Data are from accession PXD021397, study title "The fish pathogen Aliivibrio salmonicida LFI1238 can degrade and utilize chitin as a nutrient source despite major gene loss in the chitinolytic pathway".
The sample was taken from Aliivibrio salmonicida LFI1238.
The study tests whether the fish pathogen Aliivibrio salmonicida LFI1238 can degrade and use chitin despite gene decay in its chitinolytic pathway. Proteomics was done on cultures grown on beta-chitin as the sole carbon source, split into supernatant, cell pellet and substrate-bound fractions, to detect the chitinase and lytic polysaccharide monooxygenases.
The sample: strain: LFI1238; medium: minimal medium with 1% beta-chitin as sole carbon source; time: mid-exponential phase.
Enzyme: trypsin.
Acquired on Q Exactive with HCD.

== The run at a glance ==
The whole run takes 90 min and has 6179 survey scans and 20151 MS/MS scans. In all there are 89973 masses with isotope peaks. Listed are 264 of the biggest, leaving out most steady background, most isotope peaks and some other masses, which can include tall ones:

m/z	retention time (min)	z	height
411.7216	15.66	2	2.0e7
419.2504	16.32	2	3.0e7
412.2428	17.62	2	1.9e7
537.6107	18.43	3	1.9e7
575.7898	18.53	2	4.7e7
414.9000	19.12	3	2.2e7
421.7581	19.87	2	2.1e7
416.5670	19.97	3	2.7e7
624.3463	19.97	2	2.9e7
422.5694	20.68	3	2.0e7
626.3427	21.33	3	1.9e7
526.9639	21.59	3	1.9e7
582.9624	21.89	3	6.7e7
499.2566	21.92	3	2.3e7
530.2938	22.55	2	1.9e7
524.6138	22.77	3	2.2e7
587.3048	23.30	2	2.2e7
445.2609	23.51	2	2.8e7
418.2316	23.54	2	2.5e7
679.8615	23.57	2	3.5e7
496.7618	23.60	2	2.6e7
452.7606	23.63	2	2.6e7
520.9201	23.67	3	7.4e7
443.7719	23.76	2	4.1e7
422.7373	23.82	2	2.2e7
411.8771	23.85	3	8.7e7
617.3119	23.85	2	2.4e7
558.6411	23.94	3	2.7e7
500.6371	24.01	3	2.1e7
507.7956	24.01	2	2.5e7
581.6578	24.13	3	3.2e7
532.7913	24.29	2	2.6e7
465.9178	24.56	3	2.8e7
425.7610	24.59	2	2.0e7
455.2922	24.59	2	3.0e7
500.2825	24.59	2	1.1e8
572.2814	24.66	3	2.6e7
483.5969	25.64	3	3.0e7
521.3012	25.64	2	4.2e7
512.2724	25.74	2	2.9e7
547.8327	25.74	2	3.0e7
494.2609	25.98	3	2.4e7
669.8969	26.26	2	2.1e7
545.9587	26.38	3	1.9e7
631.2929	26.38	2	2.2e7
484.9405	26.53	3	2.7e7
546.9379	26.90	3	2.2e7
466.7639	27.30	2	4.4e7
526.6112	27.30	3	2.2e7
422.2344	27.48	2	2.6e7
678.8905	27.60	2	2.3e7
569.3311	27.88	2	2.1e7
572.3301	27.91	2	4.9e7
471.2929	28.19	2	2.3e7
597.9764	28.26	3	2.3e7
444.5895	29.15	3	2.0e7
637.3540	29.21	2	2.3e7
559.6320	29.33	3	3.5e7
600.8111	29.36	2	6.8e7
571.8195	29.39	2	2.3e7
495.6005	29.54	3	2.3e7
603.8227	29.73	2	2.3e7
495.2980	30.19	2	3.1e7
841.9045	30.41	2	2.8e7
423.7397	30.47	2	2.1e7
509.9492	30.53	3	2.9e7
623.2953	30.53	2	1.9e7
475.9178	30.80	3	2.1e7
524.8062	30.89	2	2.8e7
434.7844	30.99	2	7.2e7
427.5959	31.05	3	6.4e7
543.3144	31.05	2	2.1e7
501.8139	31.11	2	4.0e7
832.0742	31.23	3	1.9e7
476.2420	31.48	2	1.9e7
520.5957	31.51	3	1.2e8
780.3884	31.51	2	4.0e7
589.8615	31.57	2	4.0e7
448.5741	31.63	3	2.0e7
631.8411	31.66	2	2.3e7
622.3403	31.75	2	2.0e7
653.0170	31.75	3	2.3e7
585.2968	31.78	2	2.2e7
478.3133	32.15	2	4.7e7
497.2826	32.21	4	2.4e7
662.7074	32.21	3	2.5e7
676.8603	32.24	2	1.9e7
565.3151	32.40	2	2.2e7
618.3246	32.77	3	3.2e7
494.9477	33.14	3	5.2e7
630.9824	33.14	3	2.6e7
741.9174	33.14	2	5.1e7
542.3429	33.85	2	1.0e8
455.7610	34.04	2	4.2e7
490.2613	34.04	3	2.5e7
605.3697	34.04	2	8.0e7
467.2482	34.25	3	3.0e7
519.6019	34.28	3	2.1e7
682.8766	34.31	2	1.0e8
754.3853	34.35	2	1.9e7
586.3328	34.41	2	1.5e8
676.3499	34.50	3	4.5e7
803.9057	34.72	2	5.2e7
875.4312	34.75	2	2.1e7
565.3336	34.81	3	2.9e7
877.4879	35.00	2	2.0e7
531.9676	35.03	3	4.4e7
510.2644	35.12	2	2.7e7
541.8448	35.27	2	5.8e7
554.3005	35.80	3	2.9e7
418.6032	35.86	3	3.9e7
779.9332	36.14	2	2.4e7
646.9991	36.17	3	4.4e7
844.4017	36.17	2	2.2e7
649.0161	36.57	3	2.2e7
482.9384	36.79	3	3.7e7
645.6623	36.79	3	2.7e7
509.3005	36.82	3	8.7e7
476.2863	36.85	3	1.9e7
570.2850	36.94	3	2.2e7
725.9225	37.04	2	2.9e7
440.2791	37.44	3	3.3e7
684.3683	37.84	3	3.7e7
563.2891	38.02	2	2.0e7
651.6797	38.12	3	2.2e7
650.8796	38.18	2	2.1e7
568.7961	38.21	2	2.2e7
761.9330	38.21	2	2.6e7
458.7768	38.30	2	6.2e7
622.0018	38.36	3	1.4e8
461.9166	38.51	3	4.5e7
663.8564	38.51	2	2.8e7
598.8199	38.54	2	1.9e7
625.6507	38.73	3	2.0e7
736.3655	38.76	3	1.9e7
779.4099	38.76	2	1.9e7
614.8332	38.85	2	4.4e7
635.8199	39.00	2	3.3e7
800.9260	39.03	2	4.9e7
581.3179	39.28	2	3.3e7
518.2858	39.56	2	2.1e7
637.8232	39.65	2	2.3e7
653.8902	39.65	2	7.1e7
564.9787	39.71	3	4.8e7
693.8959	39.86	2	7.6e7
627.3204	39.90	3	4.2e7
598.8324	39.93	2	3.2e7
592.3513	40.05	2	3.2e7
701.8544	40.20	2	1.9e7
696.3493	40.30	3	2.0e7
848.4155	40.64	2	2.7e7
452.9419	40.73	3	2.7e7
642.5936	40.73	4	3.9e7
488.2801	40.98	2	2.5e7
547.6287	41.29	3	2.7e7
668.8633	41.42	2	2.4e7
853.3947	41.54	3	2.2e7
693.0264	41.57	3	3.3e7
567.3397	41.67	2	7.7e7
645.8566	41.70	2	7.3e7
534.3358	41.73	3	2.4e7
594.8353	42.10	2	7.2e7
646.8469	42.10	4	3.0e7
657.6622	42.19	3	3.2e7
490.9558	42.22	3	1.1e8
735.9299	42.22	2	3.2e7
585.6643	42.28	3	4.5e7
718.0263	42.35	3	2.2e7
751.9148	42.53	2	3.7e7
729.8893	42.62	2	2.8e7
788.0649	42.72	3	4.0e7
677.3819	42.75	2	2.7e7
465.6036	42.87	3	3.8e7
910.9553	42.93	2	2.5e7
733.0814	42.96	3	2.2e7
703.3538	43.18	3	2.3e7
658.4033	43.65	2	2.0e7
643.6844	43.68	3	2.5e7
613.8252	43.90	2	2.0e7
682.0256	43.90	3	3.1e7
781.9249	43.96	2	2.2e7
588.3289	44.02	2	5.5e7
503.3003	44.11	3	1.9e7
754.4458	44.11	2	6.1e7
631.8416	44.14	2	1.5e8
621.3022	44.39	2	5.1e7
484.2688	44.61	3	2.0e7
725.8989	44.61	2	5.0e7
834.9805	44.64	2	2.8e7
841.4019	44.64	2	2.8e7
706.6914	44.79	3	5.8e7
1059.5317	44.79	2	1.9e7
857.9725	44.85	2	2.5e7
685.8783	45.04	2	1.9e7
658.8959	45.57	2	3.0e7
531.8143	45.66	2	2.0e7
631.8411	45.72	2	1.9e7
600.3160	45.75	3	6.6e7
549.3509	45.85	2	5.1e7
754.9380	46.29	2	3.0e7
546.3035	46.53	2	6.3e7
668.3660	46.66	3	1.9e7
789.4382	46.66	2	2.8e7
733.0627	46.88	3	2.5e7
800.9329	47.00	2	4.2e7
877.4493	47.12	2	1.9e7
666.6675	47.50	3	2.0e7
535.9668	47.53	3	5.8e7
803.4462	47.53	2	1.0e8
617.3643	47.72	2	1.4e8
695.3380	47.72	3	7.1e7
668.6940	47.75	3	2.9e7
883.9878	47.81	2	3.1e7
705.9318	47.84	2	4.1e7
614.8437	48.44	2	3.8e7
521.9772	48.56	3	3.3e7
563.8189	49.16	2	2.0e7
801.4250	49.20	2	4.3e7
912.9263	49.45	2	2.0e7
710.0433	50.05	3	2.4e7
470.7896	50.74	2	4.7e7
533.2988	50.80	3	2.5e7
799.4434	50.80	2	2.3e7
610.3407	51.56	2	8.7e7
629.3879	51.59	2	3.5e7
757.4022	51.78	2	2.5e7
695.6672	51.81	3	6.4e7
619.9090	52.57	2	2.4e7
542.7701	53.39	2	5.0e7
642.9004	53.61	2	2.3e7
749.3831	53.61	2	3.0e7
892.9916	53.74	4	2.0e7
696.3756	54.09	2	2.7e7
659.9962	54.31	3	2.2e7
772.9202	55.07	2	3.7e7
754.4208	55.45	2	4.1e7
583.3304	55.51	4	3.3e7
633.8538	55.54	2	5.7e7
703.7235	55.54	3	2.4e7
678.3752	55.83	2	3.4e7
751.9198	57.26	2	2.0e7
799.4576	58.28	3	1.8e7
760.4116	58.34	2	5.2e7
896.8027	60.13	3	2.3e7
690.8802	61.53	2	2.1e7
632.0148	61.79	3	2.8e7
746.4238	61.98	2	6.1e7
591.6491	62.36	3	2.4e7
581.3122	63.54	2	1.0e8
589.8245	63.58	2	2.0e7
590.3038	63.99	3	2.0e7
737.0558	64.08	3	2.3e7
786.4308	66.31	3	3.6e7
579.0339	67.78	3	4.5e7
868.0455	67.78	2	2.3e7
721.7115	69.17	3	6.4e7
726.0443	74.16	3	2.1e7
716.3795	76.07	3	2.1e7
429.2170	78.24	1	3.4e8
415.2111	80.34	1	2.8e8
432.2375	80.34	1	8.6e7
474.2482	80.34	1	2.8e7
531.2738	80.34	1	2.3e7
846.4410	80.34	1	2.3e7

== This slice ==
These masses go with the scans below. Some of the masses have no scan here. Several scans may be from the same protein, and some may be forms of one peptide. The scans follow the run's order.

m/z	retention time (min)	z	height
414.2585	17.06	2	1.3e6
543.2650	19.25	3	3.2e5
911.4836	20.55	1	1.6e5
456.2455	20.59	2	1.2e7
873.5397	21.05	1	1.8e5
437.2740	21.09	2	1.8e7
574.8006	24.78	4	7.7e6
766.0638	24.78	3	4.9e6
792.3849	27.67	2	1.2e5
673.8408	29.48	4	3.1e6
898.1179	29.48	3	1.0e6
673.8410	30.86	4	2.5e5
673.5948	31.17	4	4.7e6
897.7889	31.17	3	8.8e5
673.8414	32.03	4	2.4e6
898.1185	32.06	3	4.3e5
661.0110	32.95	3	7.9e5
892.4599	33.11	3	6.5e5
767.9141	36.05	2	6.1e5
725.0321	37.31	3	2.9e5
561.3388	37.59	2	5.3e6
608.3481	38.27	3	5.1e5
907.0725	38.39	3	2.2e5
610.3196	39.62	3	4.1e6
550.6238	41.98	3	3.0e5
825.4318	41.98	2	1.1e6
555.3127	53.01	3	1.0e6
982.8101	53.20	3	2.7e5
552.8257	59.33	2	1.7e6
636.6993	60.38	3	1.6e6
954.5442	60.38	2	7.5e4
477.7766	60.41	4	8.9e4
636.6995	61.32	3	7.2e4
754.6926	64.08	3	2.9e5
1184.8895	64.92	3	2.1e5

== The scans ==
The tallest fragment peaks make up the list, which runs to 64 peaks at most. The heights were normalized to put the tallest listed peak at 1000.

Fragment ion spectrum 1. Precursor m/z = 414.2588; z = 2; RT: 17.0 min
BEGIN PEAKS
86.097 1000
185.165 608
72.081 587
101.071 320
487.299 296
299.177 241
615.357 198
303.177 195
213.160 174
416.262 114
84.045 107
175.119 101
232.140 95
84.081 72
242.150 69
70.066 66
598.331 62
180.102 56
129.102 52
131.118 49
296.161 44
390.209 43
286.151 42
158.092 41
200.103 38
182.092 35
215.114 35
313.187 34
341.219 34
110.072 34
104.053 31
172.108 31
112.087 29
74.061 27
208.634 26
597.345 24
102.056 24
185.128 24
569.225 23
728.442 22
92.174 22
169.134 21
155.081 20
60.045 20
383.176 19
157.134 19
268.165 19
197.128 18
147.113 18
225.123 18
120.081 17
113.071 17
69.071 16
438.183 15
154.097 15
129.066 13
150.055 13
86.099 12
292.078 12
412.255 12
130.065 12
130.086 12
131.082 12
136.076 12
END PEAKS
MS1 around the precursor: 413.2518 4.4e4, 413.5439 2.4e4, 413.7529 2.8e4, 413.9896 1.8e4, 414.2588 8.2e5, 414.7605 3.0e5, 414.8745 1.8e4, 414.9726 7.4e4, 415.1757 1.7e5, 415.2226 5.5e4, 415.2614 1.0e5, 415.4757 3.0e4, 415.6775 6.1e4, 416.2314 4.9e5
Candidates, best first:
1. VLQAIAGR [0.99]
Fragment annotation:
175.119,y1 +R
232.140,y2 +G
303.177,y3 +A
416.262,y4 +I
208.634,y4++
487.299,y5 +A
615.357,y6 +Q
728.442,y7 +L
213.160,b2 +VL
341.219,b3 +Q
412.255,b4 +A
158.092,y1-NH3
215.114,y2-NH3
286.151,y3-NH3
598.331,y6-NH3
185.165,a2
129.066,internal AG
157.134,internal AI-CO
172.108,internal QA-CO
185.128,internal AI
200.103,internal QA
242.150,internal LQ
313.187,internal LQA
72.081,Imm-V
84.045,Imm-Q-NH3
86.097,Imm-L/I
101.071,Imm-Q
112.087,Imm-R-NH3

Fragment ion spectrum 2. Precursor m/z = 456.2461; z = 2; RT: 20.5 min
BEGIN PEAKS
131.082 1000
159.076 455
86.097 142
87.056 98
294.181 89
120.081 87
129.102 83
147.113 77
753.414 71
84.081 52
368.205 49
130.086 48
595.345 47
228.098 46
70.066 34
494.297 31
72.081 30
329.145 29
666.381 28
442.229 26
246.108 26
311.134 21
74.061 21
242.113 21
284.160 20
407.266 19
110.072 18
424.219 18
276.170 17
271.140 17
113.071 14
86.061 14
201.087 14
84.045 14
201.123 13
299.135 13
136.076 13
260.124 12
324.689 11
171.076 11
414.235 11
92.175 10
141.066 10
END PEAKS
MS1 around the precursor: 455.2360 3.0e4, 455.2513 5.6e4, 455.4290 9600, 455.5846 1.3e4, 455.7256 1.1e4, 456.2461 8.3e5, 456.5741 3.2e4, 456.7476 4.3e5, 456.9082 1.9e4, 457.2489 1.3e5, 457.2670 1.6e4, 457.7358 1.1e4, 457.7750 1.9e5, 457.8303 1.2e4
Candidates, best first:
1. SASATSLFK [0.99]
Fragment annotation:
147.113,y1 +K
294.181,y2 +F
407.266,y3 +L
494.297,y4 +S
595.345,y5 +T
666.381,y6 +A
753.414,y7 +S
159.076,b2 +SA
246.108,b3 +S
129.102,y1-H2O
130.086,y1-NH3
276.170,y2-H2O
324.689,y6-H2O++
368.205,y7-H2O++
141.066,b2-H2O
228.098,b3-H2O
299.135,b4-H2O
131.082,a2
201.123,internal SL
242.113,internal SAT-H2O
260.124,internal SAT
74.061,Imm-T
84.081,Imm-K-NH3
86.097,Imm-L/I
120.081,Imm-F

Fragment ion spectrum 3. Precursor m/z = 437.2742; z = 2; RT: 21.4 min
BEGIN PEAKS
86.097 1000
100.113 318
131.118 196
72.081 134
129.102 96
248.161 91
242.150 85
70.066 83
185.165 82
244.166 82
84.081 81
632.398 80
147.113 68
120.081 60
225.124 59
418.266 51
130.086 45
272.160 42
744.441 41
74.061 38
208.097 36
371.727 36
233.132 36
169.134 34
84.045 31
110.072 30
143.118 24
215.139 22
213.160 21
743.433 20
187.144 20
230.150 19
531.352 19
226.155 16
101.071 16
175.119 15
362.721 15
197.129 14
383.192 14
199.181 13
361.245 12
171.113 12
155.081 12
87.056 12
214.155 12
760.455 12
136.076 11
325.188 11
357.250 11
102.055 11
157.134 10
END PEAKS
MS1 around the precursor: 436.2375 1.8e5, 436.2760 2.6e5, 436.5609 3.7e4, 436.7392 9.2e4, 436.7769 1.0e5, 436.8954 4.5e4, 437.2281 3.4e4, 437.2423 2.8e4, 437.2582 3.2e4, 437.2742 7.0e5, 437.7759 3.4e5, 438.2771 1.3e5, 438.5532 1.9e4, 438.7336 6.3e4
Candidates, best first:
1. LQTLGLTK [0.99]
Fragment annotation:
147.113,y1 +K
248.161,y2 +T
361.245,y3 +L
418.266,y4 +G
531.352,y5 +L
632.398,y6 +T
760.455,y7 +Q
242.150,b2 +LQ
129.102,y1-H2O
130.086,y1-NH3
230.150,y2-H2O
743.433,y7-NH3
371.727,y7-H2O++
225.124,b2-NH3
325.188,b3-H2O
214.155,a2
143.118,internal LG-CO
171.113,internal LG
187.144,internal TL-CO
197.129,internal TL-H2O
215.139,internal TL
272.160,internal TLG
74.061,Imm-T
84.045,Imm-Q-NH3
84.081,Imm-K-NH3
86.097,Imm-L/I
101.071,Imm-Q

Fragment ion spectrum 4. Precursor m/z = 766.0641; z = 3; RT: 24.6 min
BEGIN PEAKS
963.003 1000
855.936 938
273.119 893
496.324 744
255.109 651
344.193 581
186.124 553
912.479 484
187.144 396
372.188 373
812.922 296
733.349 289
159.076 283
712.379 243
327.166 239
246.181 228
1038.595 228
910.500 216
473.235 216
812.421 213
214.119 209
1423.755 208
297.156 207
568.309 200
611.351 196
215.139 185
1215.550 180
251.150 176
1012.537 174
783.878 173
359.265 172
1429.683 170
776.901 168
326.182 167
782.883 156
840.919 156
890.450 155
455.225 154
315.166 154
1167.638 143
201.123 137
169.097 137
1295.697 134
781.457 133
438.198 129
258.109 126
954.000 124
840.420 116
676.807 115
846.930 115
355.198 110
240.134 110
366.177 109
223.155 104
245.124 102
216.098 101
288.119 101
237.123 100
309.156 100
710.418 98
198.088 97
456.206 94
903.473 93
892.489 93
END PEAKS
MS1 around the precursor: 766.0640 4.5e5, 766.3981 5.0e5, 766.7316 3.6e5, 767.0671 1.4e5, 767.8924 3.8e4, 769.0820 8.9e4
Candidates, best first:
1. GTNVTISAEGAQEKEAVDHLVK [0.99]
Fragment annotation:
246.181,y2 +VK
359.265,y3 +L
496.324,y4 +H
611.351,y5 +D
710.418,y6 +V
781.457,y7 +A
910.500,y8 +E
1038.595,y9 +K
1167.638,y10 +E
1295.697,y11 +Q
1423.755,y13 +GA
712.379,y13++
776.901,y14++ +E
812.421,y15++ +A
855.936,y16++ +S
912.479,y17++ +I
963.003,y18++ +T
1012.537,y19++ +V
159.076,b2 +GT
273.119,b3 +N
372.188,b4 +V
473.235,b5 +T
892.489,y8-H2O
846.930,y16-H2O++
903.473,y17-H2O++
954.000,y18-H2O++
255.109,b3-H2O
455.225,b5-H2O
456.206,b5-NH3
568.309,b6-H2O
245.124,a3
344.193,a4
186.124,internal NV-CO
187.144,internal TI-CO
198.088,internal TN-H2O
201.123,internal VT
214.119,internal NV
215.139,internal TI
216.098,internal TN
223.155,internal HL-CO
251.150,internal HL
258.109,internal QE
288.119,internal SAE
297.156,internal TNV-H2O
315.166,internal TNV
366.177,internal DHL
812.922,y15++ isotope

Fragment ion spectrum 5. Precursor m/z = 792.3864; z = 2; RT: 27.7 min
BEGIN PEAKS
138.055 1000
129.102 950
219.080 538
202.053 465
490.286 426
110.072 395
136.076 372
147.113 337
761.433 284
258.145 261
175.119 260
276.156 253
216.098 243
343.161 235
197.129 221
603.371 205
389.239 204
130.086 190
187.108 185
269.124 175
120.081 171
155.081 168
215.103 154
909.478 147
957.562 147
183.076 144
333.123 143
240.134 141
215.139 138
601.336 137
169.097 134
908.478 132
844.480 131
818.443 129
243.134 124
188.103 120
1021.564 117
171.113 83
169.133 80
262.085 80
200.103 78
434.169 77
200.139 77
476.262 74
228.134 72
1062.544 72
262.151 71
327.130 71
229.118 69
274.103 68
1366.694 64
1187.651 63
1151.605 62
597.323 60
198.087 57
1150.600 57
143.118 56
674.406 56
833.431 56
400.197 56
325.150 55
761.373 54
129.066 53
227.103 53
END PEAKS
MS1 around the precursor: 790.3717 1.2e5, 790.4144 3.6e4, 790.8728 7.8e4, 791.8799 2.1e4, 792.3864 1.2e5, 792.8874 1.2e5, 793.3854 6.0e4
Candidates, best first:
1. AM(ox)NTELM(ox)SAITLEK [0.99]
Fragment annotation:
147.113,y1 +K
276.156,y2 +E
389.239,y3 +L
490.286,y4 +T
603.371,y5 +I
674.406,y6 +A
761.433,y7 +S
908.478,y8 +M(ox)
1021.564,y9 +L
1150.600,y10 +E
219.080,b2 +AM(ox)
333.123,b3 +N
434.169,b4 +T
129.102,y1-H2O
130.086,y1-NH3
258.145,y2-H2O
844.480,y8-CH4SO
957.562,y9-CH4SO
1187.651,y11-CH4SO
155.081,b2-CH4SO
269.124,b3-CH4SO
909.478,y8 isotope
1151.605,y10 isotope

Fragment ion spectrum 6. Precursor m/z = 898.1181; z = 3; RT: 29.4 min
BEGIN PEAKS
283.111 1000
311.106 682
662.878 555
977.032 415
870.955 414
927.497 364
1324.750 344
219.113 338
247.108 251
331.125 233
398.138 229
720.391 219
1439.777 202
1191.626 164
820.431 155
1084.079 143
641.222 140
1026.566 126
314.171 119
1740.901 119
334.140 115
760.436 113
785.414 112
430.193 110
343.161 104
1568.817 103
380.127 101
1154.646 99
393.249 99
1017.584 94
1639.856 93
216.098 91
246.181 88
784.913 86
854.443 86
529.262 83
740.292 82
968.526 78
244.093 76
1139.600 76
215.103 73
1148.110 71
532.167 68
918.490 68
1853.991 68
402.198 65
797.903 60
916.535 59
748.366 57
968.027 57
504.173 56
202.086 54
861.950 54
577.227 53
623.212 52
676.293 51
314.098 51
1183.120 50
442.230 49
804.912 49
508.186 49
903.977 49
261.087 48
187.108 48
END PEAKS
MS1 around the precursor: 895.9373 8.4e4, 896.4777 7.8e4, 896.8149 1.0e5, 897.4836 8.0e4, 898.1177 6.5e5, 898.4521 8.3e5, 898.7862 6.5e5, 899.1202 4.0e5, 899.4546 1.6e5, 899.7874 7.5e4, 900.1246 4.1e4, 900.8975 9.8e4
Candidates, best first:
1. M(ox)YSQDVVITAEN(deam)GLHTRPAAQFVK [0.99]
Fragment annotation:
246.181,y2 +VK
393.249,y3 +F
760.436,y7
916.535,y8 +R
1017.584,y9 +T
1154.646,y10 +H
1324.750,y12 +GL
662.878,y12++
1439.777,y13 +N(deam)
720.391,y13++
1568.817,y14 +E
784.913,y14++
1639.856,y15 +A
820.431,y15++
1740.901,y16 +T
870.955,y16++
1853.991,y17 +I
927.497,y17++
977.032,y18++ +V
1026.566,y19++ +V
1084.079,y20++ +D
1148.110,y21++ +Q
1191.626,y22++ +S
311.106,b2 +M(ox)Y
398.138,b3 +S
641.222,b5 +QD
740.292,b6 +V
861.950,y16-H2O++
918.490,y17-H2O++
968.027,y18-H2O++
968.526,y18-NH3++
1139.600,y21-NH3++
1183.120,y22-NH3++
247.108,b2-CH4SO
334.140,b3-CH4SO
380.127,b3-H2O
508.186,b4-H2O
577.227,b5-CH4SO
623.212,b5-H2O
676.293,b6-CH4SO
283.111,a2
187.108,internal DV-CO
215.103,internal DV
216.098,internal SQ
244.093,internal QD
314.171,internal DVV
331.125,internal SQD
343.161,internal QDV
430.193,internal SQDV
442.230,internal QDVV
785.414,y14++ isotope

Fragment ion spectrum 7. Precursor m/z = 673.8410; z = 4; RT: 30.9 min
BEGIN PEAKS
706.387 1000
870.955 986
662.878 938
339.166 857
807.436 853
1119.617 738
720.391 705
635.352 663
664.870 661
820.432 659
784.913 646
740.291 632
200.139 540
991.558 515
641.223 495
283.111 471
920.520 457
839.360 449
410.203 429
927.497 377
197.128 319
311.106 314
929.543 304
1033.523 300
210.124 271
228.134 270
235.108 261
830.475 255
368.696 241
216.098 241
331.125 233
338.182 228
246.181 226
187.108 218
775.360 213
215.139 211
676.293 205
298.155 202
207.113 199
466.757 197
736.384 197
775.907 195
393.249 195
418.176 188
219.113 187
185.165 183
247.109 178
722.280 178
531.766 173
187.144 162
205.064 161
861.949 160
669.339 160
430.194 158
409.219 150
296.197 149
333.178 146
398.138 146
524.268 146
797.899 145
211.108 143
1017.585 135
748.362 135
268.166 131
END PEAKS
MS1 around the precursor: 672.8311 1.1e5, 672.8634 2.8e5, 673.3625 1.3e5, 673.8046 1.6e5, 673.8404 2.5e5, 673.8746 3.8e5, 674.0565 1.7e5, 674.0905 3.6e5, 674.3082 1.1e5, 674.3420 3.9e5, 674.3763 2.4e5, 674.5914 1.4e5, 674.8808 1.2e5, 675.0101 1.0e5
The same neutral mass as scan 6, at another charge. The peaks in common include that scan's y3, y9, y12++, y13++, y14++, y15++, y16++ and y17++.
Candidates, best first:
1. M(ox)YSQDVVITAEN(deam)GLHTRPAAQFVK [0.99]
Fragment annotation:
246.181,y2 +VK
393.249,y3 +F
197.128,y3++
1017.585,y9
662.878,y12++ +GLH
720.391,y13++ +N(deam)
784.913,y14++ +E
820.432,y15++ +A
870.955,y16++ +T
927.497,y17++ +I
311.106,b2 +M(ox)Y
398.138,b3 +S
641.223,b5 +QD
740.291,b6 +V
839.360,b7 +V
775.907,y14-H2O++
861.949,y16-H2O++
247.109,b2-CH4SO
676.293,b6-CH4SO
722.280,b6-H2O
775.360,b7-CH4SO
283.111,a2
669.339,prec-H2O++++
331.125,internal SQD
409.219,internal GLHT
430.194,internal SQDV

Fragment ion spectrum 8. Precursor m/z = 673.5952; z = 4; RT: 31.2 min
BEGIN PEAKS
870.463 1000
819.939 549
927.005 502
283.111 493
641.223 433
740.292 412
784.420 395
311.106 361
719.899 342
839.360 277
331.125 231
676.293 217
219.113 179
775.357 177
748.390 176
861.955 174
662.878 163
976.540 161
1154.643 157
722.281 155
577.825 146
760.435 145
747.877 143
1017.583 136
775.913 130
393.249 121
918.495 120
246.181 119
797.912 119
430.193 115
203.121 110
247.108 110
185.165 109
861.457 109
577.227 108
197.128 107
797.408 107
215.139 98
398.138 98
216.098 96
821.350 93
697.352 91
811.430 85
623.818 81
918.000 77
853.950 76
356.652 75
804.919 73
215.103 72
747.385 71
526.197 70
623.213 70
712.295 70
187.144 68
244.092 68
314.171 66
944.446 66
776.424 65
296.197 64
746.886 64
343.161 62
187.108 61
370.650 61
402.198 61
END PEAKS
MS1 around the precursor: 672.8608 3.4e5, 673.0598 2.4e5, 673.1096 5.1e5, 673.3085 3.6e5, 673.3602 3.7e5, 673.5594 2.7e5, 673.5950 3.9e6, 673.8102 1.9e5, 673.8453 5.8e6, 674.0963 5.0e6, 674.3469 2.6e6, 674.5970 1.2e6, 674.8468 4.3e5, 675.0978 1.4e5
Relative to scan 6, this peptide measures about 0.98 Da lighter. The peaks in common include that scan's b5, b6, y2, y3, y7, y9, y10 and y12++. Moved by the same mass, divided by the ion's charge: scan 6's y13++ to 719.899, y14++ to 784.420, y15++ to 819.939, y16++ to 870.463, y17++ to 927.005.
Candidates, best first:
1. M(ox)YSQDVVITAENGLHTRPAAQFVK [0.99]
Fragment annotation:
246.181,y2 +VK
393.249,y3 +F
197.128,y3++
760.435,y7
1017.583,y9 +TR
1154.643,y10 +H
577.825,y10++
662.878,y12++ +GL
719.899,y13++ +N
784.420,y14++ +E
819.939,y15++ +A
870.463,y16++ +T
927.005,y17++ +I
976.540,y18++ +V
311.106,b2 +M(ox)Y
398.138,b3 +S
526.197,b4 +Q
641.223,b5 +D
740.292,b6 +V
839.360,b7 +V
775.913,y14-NH3++
811.430,y15-NH3++
861.457,y16-H2O++
861.955,y16-NH3++
918.000,y17-H2O++
918.495,y17-NH3++
247.108,b2-CH4SO
577.227,b5-CH4SO
623.213,b5-H2O
676.293,b6-CH4SO
722.281,b6-H2O
775.357,b7-CH4SO
821.350,b7-H2O
283.111,a2
712.295,a6
187.108,internal DV-CO
187.144,internal IT-CO
215.103,internal DV
215.139,internal IT
216.098,internal SQ
244.092,internal QD
314.171,internal DVV
331.125,internal SQD
343.161,internal QDV
430.193,internal SQDV

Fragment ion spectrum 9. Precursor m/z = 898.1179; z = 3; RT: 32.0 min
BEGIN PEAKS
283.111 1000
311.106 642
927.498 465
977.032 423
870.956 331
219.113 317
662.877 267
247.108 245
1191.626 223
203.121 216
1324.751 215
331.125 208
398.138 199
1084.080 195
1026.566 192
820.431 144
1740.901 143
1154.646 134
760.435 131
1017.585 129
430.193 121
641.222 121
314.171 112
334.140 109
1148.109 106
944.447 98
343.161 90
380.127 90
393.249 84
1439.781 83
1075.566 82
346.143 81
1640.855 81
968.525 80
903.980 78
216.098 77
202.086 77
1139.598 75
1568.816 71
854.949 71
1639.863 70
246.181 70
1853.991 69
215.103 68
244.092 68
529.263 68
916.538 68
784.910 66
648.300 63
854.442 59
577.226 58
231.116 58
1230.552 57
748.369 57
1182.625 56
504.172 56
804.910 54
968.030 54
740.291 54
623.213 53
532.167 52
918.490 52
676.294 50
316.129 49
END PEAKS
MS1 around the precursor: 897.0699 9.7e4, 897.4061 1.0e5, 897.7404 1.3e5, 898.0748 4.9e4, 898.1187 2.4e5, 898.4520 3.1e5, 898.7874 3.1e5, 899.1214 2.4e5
Same precursor as scan 6, but 3 min later. Recurring here: that scan's y16++, y17, y17++, y18++, y19++, y20++, y21++ and y22++.
Candidates, best first:
1. M(ox)YSQDVVITAEN(deam)GLHTRPAAQFVK [0.99]
Fragment annotation:
246.181,y2 +VK
393.249,y3 +F
760.435,y7
916.538,y8 +R
1017.585,y9 +T
1154.646,y10 +H
1324.751,y12 +GL
662.877,y12++
1439.781,y13 +N(deam)
1568.816,y14 +E
784.910,y14++
1639.863,y15 +A
820.431,y15++
1740.901,y16 +T
870.956,y16++
1853.991,y17 +I
927.498,y17++
977.032,y18++ +V
1026.566,y19++ +V
1084.080,y20++ +D
1148.109,y21++ +Q
1191.626,y22++ +S
311.106,b2 +M(ox)Y
398.138,b3 +S
641.222,b5 +QD
740.291,b6 +V
918.490,y17-H2O++
968.030,y18-H2O++
968.525,y18-NH3++
1075.566,y20-NH3++
1139.598,y21-NH3++
1182.625,y22-H2O++
247.108,b2-CH4SO
334.140,b3-CH4SO
380.127,b3-H2O
577.226,b5-CH4SO
623.213,b5-H2O
676.294,b6-CH4SO
283.111,a2
215.103,internal DV
216.098,internal SQ
244.092,internal QD
314.171,internal DVV
331.125,internal SQD
343.161,internal QDV
430.193,internal SQDV
1640.855,y15 isotope

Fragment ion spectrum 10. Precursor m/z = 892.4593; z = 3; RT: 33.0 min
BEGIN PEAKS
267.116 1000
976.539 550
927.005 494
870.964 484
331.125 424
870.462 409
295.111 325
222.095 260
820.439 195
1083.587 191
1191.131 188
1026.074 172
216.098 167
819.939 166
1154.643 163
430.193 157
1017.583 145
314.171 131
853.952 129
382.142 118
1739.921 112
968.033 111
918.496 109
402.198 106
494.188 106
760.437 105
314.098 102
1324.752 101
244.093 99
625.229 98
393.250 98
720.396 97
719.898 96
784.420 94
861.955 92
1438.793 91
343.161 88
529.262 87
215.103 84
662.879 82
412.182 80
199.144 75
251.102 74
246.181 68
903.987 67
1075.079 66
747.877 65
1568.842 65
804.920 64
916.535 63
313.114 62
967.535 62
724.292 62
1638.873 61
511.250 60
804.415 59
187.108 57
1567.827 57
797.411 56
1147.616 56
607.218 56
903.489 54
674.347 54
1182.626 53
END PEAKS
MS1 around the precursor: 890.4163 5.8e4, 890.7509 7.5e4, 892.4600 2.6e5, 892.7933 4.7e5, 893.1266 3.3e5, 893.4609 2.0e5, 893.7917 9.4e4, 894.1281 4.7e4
Compared with scan 8, this peptide measures about 16.00 Da lighter. Recurring here: that scan's y10, y12++, y13++, y14++, y15++, y16++, y17++ and y18++. Moved by the same mass: that scan's b2 to 295.111, b3 to 382.142, b5 to 625.229, b6 to 724.292.
Candidates, best first:
1. MYSQDVVITAENGLHTRPAAQFVK [0.99]
Fragment annotation:
246.181,y2 +VK
393.250,y3 +F
760.437,y7
916.535,y8 +R
1017.583,y9 +T
1154.643,y10 +H
1324.752,y12 +GL
662.879,y12++
1438.793,y13 +N
719.898,y13++
1567.827,y14 +E
784.420,y14++
1638.873,y15 +A
819.939,y15++
1739.921,y16 +T
870.462,y16++
927.005,y17++ +I
976.539,y18++ +V
1026.074,y19++ +V
1083.587,y20++ +D
1147.616,y21++ +Q
1191.131,y22++ +S
295.111,b2 +MY
382.142,b3 +S
625.229,b5 +QD
724.292,b6 +V
861.955,y16-NH3++
918.496,y17-NH3++
967.535,y18-H2O++
968.033,y18-NH3++
1075.079,y20-NH3++
1182.626,y22-NH3++
607.218,b5-H2O
267.116,a2
187.108,internal DV-CO
199.144,internal VV
215.103,internal DV
216.098,internal SQ
244.093,internal QD
251.102,internal YS
313.114,internal SQD-H2O
314.171,internal DVV
331.125,internal SQD
343.161,internal QDV
430.193,internal SQDV
494.188,internal YSQD
720.396,y13++ isotope
820.439,y15++ isotope
870.964,y16++ isotope
1568.842,y14 isotope

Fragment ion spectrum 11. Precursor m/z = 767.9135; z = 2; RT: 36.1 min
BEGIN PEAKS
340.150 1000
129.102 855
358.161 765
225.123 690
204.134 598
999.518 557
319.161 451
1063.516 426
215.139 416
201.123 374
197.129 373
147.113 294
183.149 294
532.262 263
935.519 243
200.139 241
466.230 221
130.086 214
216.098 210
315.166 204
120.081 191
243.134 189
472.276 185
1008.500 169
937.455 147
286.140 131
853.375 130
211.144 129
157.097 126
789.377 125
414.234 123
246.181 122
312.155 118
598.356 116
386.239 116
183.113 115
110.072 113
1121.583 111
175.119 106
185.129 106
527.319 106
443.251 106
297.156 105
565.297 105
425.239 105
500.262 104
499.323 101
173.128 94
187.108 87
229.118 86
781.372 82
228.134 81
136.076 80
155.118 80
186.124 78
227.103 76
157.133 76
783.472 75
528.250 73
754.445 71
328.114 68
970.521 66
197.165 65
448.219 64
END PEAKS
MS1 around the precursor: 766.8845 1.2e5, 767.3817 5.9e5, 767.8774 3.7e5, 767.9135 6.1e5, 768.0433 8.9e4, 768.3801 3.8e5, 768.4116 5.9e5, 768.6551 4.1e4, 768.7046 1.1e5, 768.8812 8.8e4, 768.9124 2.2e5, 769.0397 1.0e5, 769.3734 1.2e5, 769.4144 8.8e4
Candidates, best first: unidentified

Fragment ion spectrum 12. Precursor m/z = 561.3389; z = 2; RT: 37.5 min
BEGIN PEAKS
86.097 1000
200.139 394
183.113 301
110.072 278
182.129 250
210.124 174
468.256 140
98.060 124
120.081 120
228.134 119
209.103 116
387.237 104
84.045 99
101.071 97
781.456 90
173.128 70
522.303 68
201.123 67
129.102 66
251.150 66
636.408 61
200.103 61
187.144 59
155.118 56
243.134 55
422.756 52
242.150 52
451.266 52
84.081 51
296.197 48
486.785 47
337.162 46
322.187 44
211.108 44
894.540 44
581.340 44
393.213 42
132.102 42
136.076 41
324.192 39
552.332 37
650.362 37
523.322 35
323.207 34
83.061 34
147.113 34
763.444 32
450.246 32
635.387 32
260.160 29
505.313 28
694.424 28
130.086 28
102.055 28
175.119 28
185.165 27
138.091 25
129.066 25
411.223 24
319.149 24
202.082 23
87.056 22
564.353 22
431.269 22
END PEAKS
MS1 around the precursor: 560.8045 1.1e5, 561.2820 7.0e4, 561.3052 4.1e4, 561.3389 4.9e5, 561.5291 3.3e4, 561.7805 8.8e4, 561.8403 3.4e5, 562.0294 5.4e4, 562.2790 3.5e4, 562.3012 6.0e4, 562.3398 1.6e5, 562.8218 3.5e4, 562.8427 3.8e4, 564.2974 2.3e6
Candidates, best first:
1. QVISLIHAQL [0.99]
Fragment annotation:
132.102,y1 +L
260.160,y2 +Q
468.256,y4 +HA
581.340,y5 +I
694.424,y6 +L
781.456,y7 +S
894.540,y8 +I
228.134,b2 +QV
242.150,y2-H2O
243.134,y2-NH3
450.246,y4-H2O
763.444,y7-H2O
210.124,b2-H2O
211.108,b2-NH3
323.207,b3-H2O
324.192,b3-NH3
411.223,b4-NH3
523.322,b5-H2O
636.408,b6-H2O
387.237,b7-H2O++
422.756,b8-H2O++
486.785,b9-H2O++
101.071,a1
200.139,a2
552.332,prec-H2O++
173.128,internal IS-CO
183.113,internal IS-H2O
200.103,internal AQ
201.123,internal IS
209.103,internal HA
251.150,internal IH
322.187,internal IHA
337.162,internal HAQ
451.266,internal SLIH
84.045,Imm-Q-NH3
86.097,Imm-L/I
110.072,Imm-H

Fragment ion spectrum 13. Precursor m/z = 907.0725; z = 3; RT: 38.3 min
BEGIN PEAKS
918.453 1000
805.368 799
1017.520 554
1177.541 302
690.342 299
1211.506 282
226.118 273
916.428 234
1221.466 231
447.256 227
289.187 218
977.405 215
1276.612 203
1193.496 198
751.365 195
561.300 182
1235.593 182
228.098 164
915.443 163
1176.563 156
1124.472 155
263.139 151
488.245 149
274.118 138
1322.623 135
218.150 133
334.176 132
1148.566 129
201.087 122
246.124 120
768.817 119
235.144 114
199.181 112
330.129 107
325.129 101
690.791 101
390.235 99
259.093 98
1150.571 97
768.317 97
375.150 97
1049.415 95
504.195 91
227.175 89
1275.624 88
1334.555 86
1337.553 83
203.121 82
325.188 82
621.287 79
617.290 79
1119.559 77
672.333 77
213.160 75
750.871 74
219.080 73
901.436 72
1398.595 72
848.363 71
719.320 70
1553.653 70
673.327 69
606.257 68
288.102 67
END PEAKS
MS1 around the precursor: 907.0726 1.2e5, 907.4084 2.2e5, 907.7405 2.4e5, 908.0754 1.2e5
Candidates, best first:
1. SSAEESKEEFSWSSMVLDENGTAAK [0.99]
Fragment annotation:
218.150,y2 +AK
289.187,y3 +A
390.235,y4 +T
447.256,y5 +G
561.300,y6 +N
690.342,y7 +E
805.368,y8 +D
918.453,y9 +L
1017.520,y10 +V
1148.566,y11 +M
1235.593,y12 +S
1322.623,y13 +S
375.150,b4
504.195,b5 +E
719.320,b7 +SK
848.363,b8 +E
977.405,b9 +E
1124.472,b10 +F
1211.506,b11 +S
606.257,b11++
672.333,y7-H2O
228.098,b3-H2O
1193.496,b11-H2O
1553.653,b14-H2O
201.087,internal AE
213.160,internal VL
219.080,internal SM
246.124,internal SW-CO
259.093,internal EE
274.118,internal SW
330.129,internal AEE
Further peaks fit a co-eluting peptide: VYAFLGDGEMDEPESR (2+), giving b2 263.139, b3 334.176, y4 488.245, y5 617.290, y9 1049.415, y11 1221.466, y12 1334.555

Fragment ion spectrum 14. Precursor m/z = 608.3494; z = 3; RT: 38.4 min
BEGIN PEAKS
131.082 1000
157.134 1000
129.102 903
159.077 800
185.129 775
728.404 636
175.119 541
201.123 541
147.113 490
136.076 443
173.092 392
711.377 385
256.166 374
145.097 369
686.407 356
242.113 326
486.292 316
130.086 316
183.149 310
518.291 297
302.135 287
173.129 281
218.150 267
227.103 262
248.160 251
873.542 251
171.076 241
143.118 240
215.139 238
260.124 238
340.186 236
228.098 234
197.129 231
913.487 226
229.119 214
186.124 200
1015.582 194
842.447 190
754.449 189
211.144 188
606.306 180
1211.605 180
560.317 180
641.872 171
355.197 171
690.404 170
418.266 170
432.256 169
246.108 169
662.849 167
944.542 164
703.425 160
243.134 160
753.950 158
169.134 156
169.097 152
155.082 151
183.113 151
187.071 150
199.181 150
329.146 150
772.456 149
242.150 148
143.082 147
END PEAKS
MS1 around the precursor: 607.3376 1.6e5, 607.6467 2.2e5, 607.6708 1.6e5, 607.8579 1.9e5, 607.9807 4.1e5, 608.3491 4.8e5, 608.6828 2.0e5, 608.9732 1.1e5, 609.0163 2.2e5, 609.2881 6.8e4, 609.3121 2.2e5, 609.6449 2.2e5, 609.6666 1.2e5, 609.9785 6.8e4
Against scan 2, this peptide measures about 911.55 Da heavier. Recurring here: scan 2's b2, b3 and y1.
Candidates, best first:
1. SASATSLFK(cam)LQTLGLTK [0.70]
2. anything else [0.30]
Fragment annotation:
147.113,y1 +K
248.160,y2 +T
418.266,y4 +GL
873.542,y8
703.425,y12++
753.950,y13++ +T
159.077,b2 +SA
246.108,b3 +S
129.102,y1-H2O
130.086,y1-NH3
201.123,y4-NH3++
228.098,b3-H2O
131.082,a2
242.113,internal SAT-H2O
260.124,internal SAT
754.449,y13++ isotope

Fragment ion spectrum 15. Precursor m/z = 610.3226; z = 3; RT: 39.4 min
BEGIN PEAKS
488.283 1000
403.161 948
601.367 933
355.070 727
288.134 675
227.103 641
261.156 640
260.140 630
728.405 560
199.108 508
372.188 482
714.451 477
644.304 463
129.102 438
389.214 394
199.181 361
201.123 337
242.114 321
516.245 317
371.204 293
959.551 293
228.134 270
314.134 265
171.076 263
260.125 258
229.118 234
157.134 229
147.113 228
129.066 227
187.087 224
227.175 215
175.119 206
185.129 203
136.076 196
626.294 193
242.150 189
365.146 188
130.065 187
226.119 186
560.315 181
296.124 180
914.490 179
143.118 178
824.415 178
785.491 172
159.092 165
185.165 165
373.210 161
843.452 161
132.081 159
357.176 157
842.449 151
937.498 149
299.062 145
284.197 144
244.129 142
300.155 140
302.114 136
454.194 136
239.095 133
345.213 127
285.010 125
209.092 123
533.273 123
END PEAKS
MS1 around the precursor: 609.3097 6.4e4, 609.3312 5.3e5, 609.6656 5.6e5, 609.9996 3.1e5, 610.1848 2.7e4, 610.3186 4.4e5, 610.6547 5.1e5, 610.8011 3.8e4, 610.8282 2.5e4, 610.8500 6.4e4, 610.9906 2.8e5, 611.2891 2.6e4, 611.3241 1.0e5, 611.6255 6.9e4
Candidates, best first:
1. TWDLQPESSAIIVQNK [0.99]
Fragment annotation:
147.113,y1 +K
261.156,y2 +N
389.214,y3 +Q
488.283,y4 +V
601.367,y5 +I
714.451,y6 +I
785.491,y7 +A
959.551,y9 +SS
288.134,b2 +TW
403.161,b3 +D
516.245,b4 +L
644.304,b5 +Q
129.102,y1-H2O
244.129,y2-NH3
371.204,y3-H2O
372.188,y3-NH3
626.294,b5-H2O
260.140,a2
157.134,internal AI-CO
185.129,internal AI
199.108,internal PE-CO
199.181,internal II-CO
201.123,internal DL-CO
209.092,internal PE-H2O
226.119,internal QP
227.103,internal PE
227.175,internal II
228.134,internal VQ
229.118,internal DL
242.150,internal LQ
296.124,internal PES-H2O
302.114,internal WD
314.134,internal PES
357.176,internal DLQ
159.092,Imm-W

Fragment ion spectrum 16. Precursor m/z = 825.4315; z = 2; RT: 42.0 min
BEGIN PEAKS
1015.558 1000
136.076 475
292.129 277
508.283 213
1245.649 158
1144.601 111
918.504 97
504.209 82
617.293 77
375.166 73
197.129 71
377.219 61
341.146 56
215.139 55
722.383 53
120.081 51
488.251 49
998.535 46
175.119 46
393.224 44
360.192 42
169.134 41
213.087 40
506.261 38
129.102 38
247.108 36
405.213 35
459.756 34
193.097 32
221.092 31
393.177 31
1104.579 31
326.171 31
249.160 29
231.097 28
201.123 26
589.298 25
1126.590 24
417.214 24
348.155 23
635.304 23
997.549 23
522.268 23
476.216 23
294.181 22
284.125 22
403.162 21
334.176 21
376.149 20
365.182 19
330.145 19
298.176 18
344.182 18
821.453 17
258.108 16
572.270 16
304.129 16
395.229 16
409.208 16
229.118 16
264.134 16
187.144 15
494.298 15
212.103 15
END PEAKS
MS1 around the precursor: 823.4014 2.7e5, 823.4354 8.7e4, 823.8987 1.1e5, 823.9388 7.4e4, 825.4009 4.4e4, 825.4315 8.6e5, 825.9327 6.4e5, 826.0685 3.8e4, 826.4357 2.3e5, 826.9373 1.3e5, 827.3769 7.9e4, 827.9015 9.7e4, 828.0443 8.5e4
Candidates, best first:
1. AGYLTEPPVTVEAFR [0.99]
Fragment annotation:
175.119,y1 +R
393.224,y3 +AF
522.268,y4 +E
722.383,y6 +TV
821.453,y7 +V
918.504,y8 +P
459.756,y8++
1015.558,y9 +P
508.283,y9++
1144.601,y10 +E
1245.649,y11 +T
292.129,b3 +AGY
405.213,b4 +L
506.261,b5 +T
635.304,b6 +E
997.549,y9-H2O
998.535,y9-NH3
1126.590,y10-H2O
488.251,b5-H2O
617.293,b6-H2O
264.134,a3
377.219,a4
169.134,internal PV-CO
187.144,internal LT-CO
193.097,internal GY-CO
197.129,internal PV
201.123,internal VT
213.087,internal TE-H2O
215.139,internal LT
221.092,internal GY
229.118,internal VE
231.097,internal TE
294.181,internal PPV
298.176,internal PVT
326.171,internal LTE-H2O
330.145,internal EAF-H2O
334.176,internal GYL
344.182,internal LTE
348.155,internal EAF
395.229,internal PPVT
494.298,internal PPVTV
120.081,Imm-F
136.076,Imm-Y

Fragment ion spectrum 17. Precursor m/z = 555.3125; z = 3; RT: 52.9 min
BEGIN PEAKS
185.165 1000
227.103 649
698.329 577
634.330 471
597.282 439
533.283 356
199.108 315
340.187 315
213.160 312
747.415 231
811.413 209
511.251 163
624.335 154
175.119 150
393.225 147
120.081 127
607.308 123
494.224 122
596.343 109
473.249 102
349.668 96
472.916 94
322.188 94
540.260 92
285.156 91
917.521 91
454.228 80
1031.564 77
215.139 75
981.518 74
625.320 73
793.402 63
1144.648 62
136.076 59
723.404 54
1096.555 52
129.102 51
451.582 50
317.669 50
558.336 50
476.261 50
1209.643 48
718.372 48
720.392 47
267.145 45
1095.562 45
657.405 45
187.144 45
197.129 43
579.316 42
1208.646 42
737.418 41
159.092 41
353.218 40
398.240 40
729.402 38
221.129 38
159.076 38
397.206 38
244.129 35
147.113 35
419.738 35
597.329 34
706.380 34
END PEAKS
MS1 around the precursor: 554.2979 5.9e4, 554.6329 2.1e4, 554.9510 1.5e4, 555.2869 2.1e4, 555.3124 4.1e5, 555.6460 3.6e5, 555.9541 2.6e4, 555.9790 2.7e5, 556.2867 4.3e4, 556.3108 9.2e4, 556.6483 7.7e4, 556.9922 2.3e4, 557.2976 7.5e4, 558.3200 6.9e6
Candidates, best first: unknown

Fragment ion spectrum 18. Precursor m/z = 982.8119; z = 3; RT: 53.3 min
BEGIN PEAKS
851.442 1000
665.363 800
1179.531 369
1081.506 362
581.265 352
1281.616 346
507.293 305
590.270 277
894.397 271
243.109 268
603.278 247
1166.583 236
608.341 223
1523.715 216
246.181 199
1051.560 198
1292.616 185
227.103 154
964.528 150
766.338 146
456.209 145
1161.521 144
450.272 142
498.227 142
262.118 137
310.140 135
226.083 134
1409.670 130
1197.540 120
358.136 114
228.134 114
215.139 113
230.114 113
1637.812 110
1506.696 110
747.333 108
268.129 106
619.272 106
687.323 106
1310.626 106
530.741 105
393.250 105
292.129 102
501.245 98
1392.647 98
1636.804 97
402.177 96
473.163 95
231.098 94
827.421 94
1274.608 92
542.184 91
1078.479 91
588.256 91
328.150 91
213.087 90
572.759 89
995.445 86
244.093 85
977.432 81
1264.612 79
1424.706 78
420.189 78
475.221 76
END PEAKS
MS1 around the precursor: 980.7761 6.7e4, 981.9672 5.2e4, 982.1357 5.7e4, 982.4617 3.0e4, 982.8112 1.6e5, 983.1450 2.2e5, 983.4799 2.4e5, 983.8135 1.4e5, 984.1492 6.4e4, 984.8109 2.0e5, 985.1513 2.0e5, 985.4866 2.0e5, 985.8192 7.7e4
Candidates, best first:
1. FPETQYQTTTIINQDDSIWGTGGFVK [0.99]
Fragment annotation:
246.181,y2 +VK
393.250,y3 +F
450.272,y4 +G
507.293,y5 +G
608.341,y6 +T
665.363,y7 +G
851.442,y8 +W
964.528,y9 +I
1051.560,y10 +S
1166.583,y11 +D
1281.616,y12 +D
1409.670,y13 +Q
1523.715,y14 +N
1636.804,y15 +I
475.221,b4
603.278,b5 +Q
766.338,b6 +Y
894.397,b7 +Q
995.445,b8 +T
1197.540,b10 +TT
1310.626,b11 +I
1392.647,y13-NH3
1506.696,y14-NH3
977.432,b8-H2O
1078.479,b9-H2O
1179.531,b10-H2O
1292.616,b11-H2O
213.087,internal ET-H2O
215.139,internal TI
227.103,internal PE
228.134,internal IN
230.114,internal TQ
231.098,internal ET
243.109,internal NQ
244.093,internal QD
262.118,internal GGF
292.129,internal QY
310.140,internal PET-H2O
328.150,internal PET
358.136,internal NQD
402.177,internal WGTG
420.189,internal QYQ
456.209,internal PETQ
473.163,internal NQDD
619.272,internal PETQY
747.333,internal PETQYQ
1637.812,y15 isotope

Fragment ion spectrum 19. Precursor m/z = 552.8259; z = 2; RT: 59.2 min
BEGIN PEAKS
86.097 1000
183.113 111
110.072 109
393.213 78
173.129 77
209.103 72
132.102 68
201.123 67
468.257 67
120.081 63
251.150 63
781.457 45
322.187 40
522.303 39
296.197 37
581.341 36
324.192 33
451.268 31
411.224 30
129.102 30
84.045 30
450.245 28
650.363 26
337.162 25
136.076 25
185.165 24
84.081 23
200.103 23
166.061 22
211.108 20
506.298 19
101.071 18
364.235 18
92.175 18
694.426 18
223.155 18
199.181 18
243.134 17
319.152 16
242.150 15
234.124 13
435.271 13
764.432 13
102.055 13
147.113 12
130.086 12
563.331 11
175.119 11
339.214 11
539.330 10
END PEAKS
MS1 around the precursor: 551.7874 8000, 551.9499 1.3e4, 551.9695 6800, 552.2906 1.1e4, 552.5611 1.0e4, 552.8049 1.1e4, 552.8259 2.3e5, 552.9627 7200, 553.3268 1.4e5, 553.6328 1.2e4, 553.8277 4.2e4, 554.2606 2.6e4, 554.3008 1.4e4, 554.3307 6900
Compared with scan 12, this peptide measures about 17.03 Da lighter. Shared peaks include scan 12's y1, y4, y5, y6 and y7. Shifted by that mass: that scan's b2 to 211.108.
Candidates, best first:
1. (pyro)-QVISLIHAQL [0.99]
Fragment annotation:
132.102,y1 +L
468.257,y4 +HAQ
581.341,y5 +I
694.426,y6 +L
781.457,y7 +S
211.108,b2 +(pyro)-QV
324.192,b3 +I
411.224,b4 +S
242.150,y2-H2O
243.134,y2-NH3
450.245,y4-H2O
764.432,y7-NH3
393.213,b4-H2O
506.298,b5-H2O
84.045,a1
183.113,a2
296.197,a3
173.129,internal IS-CO
200.103,internal AQ
201.123,internal IS
209.103,internal HA
223.155,internal IH-CO
251.150,internal IH
322.187,internal IHA
337.162,internal HAQ
364.235,internal LIH
435.271,internal LIHA
451.268,internal SLIH
86.097,Imm-L/I
101.071,Imm-Q
110.072,Imm-H

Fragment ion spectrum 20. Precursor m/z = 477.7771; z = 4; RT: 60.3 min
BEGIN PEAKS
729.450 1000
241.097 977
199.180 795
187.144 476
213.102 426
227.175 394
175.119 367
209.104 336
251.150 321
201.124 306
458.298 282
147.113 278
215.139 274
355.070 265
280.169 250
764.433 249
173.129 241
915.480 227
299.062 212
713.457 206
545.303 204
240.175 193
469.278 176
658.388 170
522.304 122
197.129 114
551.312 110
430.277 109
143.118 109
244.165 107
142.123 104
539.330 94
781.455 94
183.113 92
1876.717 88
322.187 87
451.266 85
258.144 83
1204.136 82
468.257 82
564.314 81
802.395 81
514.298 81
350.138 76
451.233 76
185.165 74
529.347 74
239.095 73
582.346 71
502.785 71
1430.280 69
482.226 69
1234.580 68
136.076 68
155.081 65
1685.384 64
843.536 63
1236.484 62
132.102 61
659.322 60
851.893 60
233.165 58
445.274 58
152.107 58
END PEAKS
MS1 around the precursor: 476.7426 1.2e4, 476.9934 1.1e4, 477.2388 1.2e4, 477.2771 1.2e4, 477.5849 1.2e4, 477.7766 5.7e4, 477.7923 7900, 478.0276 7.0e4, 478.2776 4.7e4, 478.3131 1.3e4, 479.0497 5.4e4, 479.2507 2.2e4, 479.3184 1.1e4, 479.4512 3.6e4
Relative to scan 12, this peptide measures about 786.42 Da heavier. Shared peaks include that scan's y1, y4 and y7.
Candidates, best first:
1. LTSDEIKQVISLIHAQL [0.90]
Fragment annotation:
132.102,y1 +L
468.257,y4 +HAQ
781.455,y7 +SLI
215.139,b2 +LT
659.322,b6
915.480,b8 +KQ
564.314,b10++ +VI
451.233,y4-NH3
764.433,y7-NH3
197.129,b2-H2O
187.144,a2

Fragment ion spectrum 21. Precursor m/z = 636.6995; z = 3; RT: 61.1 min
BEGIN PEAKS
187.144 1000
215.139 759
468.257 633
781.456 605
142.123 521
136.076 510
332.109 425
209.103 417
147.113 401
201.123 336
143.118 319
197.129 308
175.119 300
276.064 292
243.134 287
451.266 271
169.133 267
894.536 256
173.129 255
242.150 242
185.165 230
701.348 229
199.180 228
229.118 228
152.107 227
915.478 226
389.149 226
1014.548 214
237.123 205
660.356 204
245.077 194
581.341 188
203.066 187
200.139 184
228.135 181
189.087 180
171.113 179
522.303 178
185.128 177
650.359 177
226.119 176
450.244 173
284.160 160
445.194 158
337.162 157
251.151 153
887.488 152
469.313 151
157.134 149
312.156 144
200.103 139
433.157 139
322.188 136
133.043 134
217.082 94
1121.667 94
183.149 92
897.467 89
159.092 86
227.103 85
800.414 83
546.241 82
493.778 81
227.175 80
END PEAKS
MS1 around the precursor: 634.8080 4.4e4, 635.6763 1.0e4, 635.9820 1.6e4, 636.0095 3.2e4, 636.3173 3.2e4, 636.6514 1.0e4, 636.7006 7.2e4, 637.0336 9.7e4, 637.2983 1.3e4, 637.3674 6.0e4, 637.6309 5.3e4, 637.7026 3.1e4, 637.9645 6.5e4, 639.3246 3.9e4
The same neutral mass as scan 20, in a different charge state. Shared peaks include scan 20's b2, b8, y4 and y7.
Candidates, best first:
1. LTSDEIKQVISLIHAQL [0.99]
Fragment annotation:
468.257,y4
581.341,y5 +I
781.456,y7 +SL
894.536,y8 +I
1121.667,y10 +QV
215.139,b2 +LT
546.241,b5 +SDE
915.478,b8 +IKQ
1014.548,b9 +V
242.150,y2-H2O
243.134,y2-NH3
450.244,y4-H2O
226.119,y4-NH3++
197.129,b2-H2O
284.160,b3-H2O
897.467,b8-H2O
187.144,a2
887.488,a8
322.188,internal IHA
332.109,internal SDE
337.162,internal HAQ
433.157,internal TSDE
445.194,internal SDEI
451.266,internal SLIH
469.313,internal IKQV

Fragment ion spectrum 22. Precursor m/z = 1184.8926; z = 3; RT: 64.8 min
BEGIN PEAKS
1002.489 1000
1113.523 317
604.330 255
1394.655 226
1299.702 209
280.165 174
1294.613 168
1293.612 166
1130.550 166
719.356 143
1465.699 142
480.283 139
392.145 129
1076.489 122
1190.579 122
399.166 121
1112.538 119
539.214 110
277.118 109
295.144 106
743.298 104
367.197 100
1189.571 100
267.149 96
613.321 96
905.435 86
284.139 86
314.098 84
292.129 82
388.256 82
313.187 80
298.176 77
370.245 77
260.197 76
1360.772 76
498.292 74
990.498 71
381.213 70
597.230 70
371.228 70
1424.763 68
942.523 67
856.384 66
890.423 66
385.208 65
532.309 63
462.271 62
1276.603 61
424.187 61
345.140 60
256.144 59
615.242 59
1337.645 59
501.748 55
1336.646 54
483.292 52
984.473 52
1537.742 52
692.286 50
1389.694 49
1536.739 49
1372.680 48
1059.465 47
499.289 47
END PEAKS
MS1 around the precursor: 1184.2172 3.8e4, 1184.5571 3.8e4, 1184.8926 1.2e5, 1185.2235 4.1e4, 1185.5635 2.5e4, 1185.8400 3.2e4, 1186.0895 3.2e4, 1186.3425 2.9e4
Candidates, best first:
1. TVPTVSIDNYGEIFFEDSAATYQPWDSEQLK picked at isotope +2 [0.98]
Fragment annotation:
260.197,y2 +LK
388.256,y3 +Q
604.330,y5 +SE
719.356,y6 +D
905.435,y7 +W
1002.489,y8 +P
501.748,y8++
1130.550,y9 +Q
1293.612,y10 +Y
1394.655,y11 +T
1465.699,y12 +A
298.176,b3 +TVP
498.292,b5 +TV
1276.603,b12
1389.694,b13 +I
370.245,y3-H2O
371.228,y3-NH3
499.289,y4-H2O
984.473,y8-H2O
1112.538,y9-H2O
1113.523,y9-NH3
280.165,b3-H2O
381.213,b4-H2O
480.283,b5-H2O
256.144,internal PW-CO
267.149,internal FF-CO
277.118,internal FE
284.139,internal PW
292.129,internal YQ
295.144,internal FF
345.140,internal SEQ
385.208,internal PTVS
392.145,internal FED
399.166,internal PWD
424.187,internal FFE
539.214,internal FFED
613.321,internal PTVSID
615.242,internal PWDSE
743.298,internal PWDSEQ
1294.613,y10 isotope

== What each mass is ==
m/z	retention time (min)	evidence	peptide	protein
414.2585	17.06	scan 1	VLQAIAGR	Exported protein (B6ELQ2)
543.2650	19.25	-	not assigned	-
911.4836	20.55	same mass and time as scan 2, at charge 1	SASATSLFK	ptsH
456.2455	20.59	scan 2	SASATSLFK	ptsH
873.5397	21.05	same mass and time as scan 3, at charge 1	LQTLGLTK	ptsH
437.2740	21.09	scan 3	LQTLGLTK	ptsH
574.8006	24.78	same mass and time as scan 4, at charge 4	GTNVTISAEGAQEKEAVDHLVK	ptsH
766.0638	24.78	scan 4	GTNVTISAEGAQEKEAVDHLVK	ptsH
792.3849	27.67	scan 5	AM(ox)NTELM(ox)SAITLEK	Exported protein (B6ELQ2)
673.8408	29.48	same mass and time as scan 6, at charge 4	M(ox)YSQDVVITAEN(deam)GLHTRPAAQFVK	ptsH
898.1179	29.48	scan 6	M(ox)YSQDVVITAEN(deam)GLHTRPAAQFVK	ptsH
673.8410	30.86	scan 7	M(ox)YSQDVVITAEN(deam)GLHTRPAAQFVK	ptsH
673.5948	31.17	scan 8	M(ox)YSQDVVITAENGLHTRPAAQFVK	ptsH
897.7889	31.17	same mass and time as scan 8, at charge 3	M(ox)YSQDVVITAENGLHTRPAAQFVK	ptsH
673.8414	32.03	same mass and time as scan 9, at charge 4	M(ox)YSQDVVITAEN(deam)GLHTRPAAQFVK	ptsH
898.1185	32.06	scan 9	M(ox)YSQDVVITAEN(deam)GLHTRPAAQFVK	ptsH
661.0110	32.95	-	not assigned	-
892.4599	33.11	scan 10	MYSQDVVITAENGLHTRPAAQFVK	ptsH
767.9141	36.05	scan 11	not assigned	-
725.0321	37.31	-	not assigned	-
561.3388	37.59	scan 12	QVISLIHAQL	Exported protein (B6ELQ2)
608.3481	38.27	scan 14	SASATSLFK(cam)LQTLGLTK (uncertain)	ptsH, if the peptide is right
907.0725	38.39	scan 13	SSAEESKEEFSWSSMVLDENGTAAK	Exported protein (B6ELQ2)
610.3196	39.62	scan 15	TWDLQPESSAIIVQNK	Exported protein (B6ELQ2)
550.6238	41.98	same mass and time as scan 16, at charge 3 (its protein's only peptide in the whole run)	AGYLTEPPVTVEAFR	Uncharacterized protein (B6ET03) (rests on one peptide)
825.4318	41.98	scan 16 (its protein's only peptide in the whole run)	AGYLTEPPVTVEAFR	Uncharacterized protein (B6ET03) (rests on one peptide)
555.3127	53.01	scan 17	not assigned	-
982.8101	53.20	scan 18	FPETQYQTTTIINQDDSIWGTGGFVK	Exported protein (B6ELQ2)
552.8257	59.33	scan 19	(pyro)-QVISLIHAQL	Exported protein (B6ELQ2)
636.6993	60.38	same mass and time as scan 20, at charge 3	LTSDEIKQVISLIHAQL	Exported protein (B6ELQ2)
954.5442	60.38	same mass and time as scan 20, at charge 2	LTSDEIKQVISLIHAQL	Exported protein (B6ELQ2)
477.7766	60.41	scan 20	LTSDEIKQVISLIHAQL	Exported protein (B6ELQ2)
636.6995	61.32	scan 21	LTSDEIKQVISLIHAQL	Exported protein (B6ELQ2)
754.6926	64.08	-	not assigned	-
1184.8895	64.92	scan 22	TVPTVSIDNYGEIFFEDSAATYQPWDSEQLK picked at isotope +2	Exported protein (B6ELQ2)

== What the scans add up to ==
- Scans 1, 5, 12, 13, 15, 18, 19, 20, 21 and 22: 8 peptides of Exported protein (VSAL_I0430, B6ELQ2). These scans cover residues 28-58, 63-70, 75-155 and 167-183 of its 183 residues.
- Scans 2, 3, 4, 6, 7, 8, 9 and 10: 4 peptides of Phosphocarrier protein HPr (ptsH, B6EJR0). These scans cover residues 1-24 and 41-79 of its 85 residues. Scan 14 may belong here too.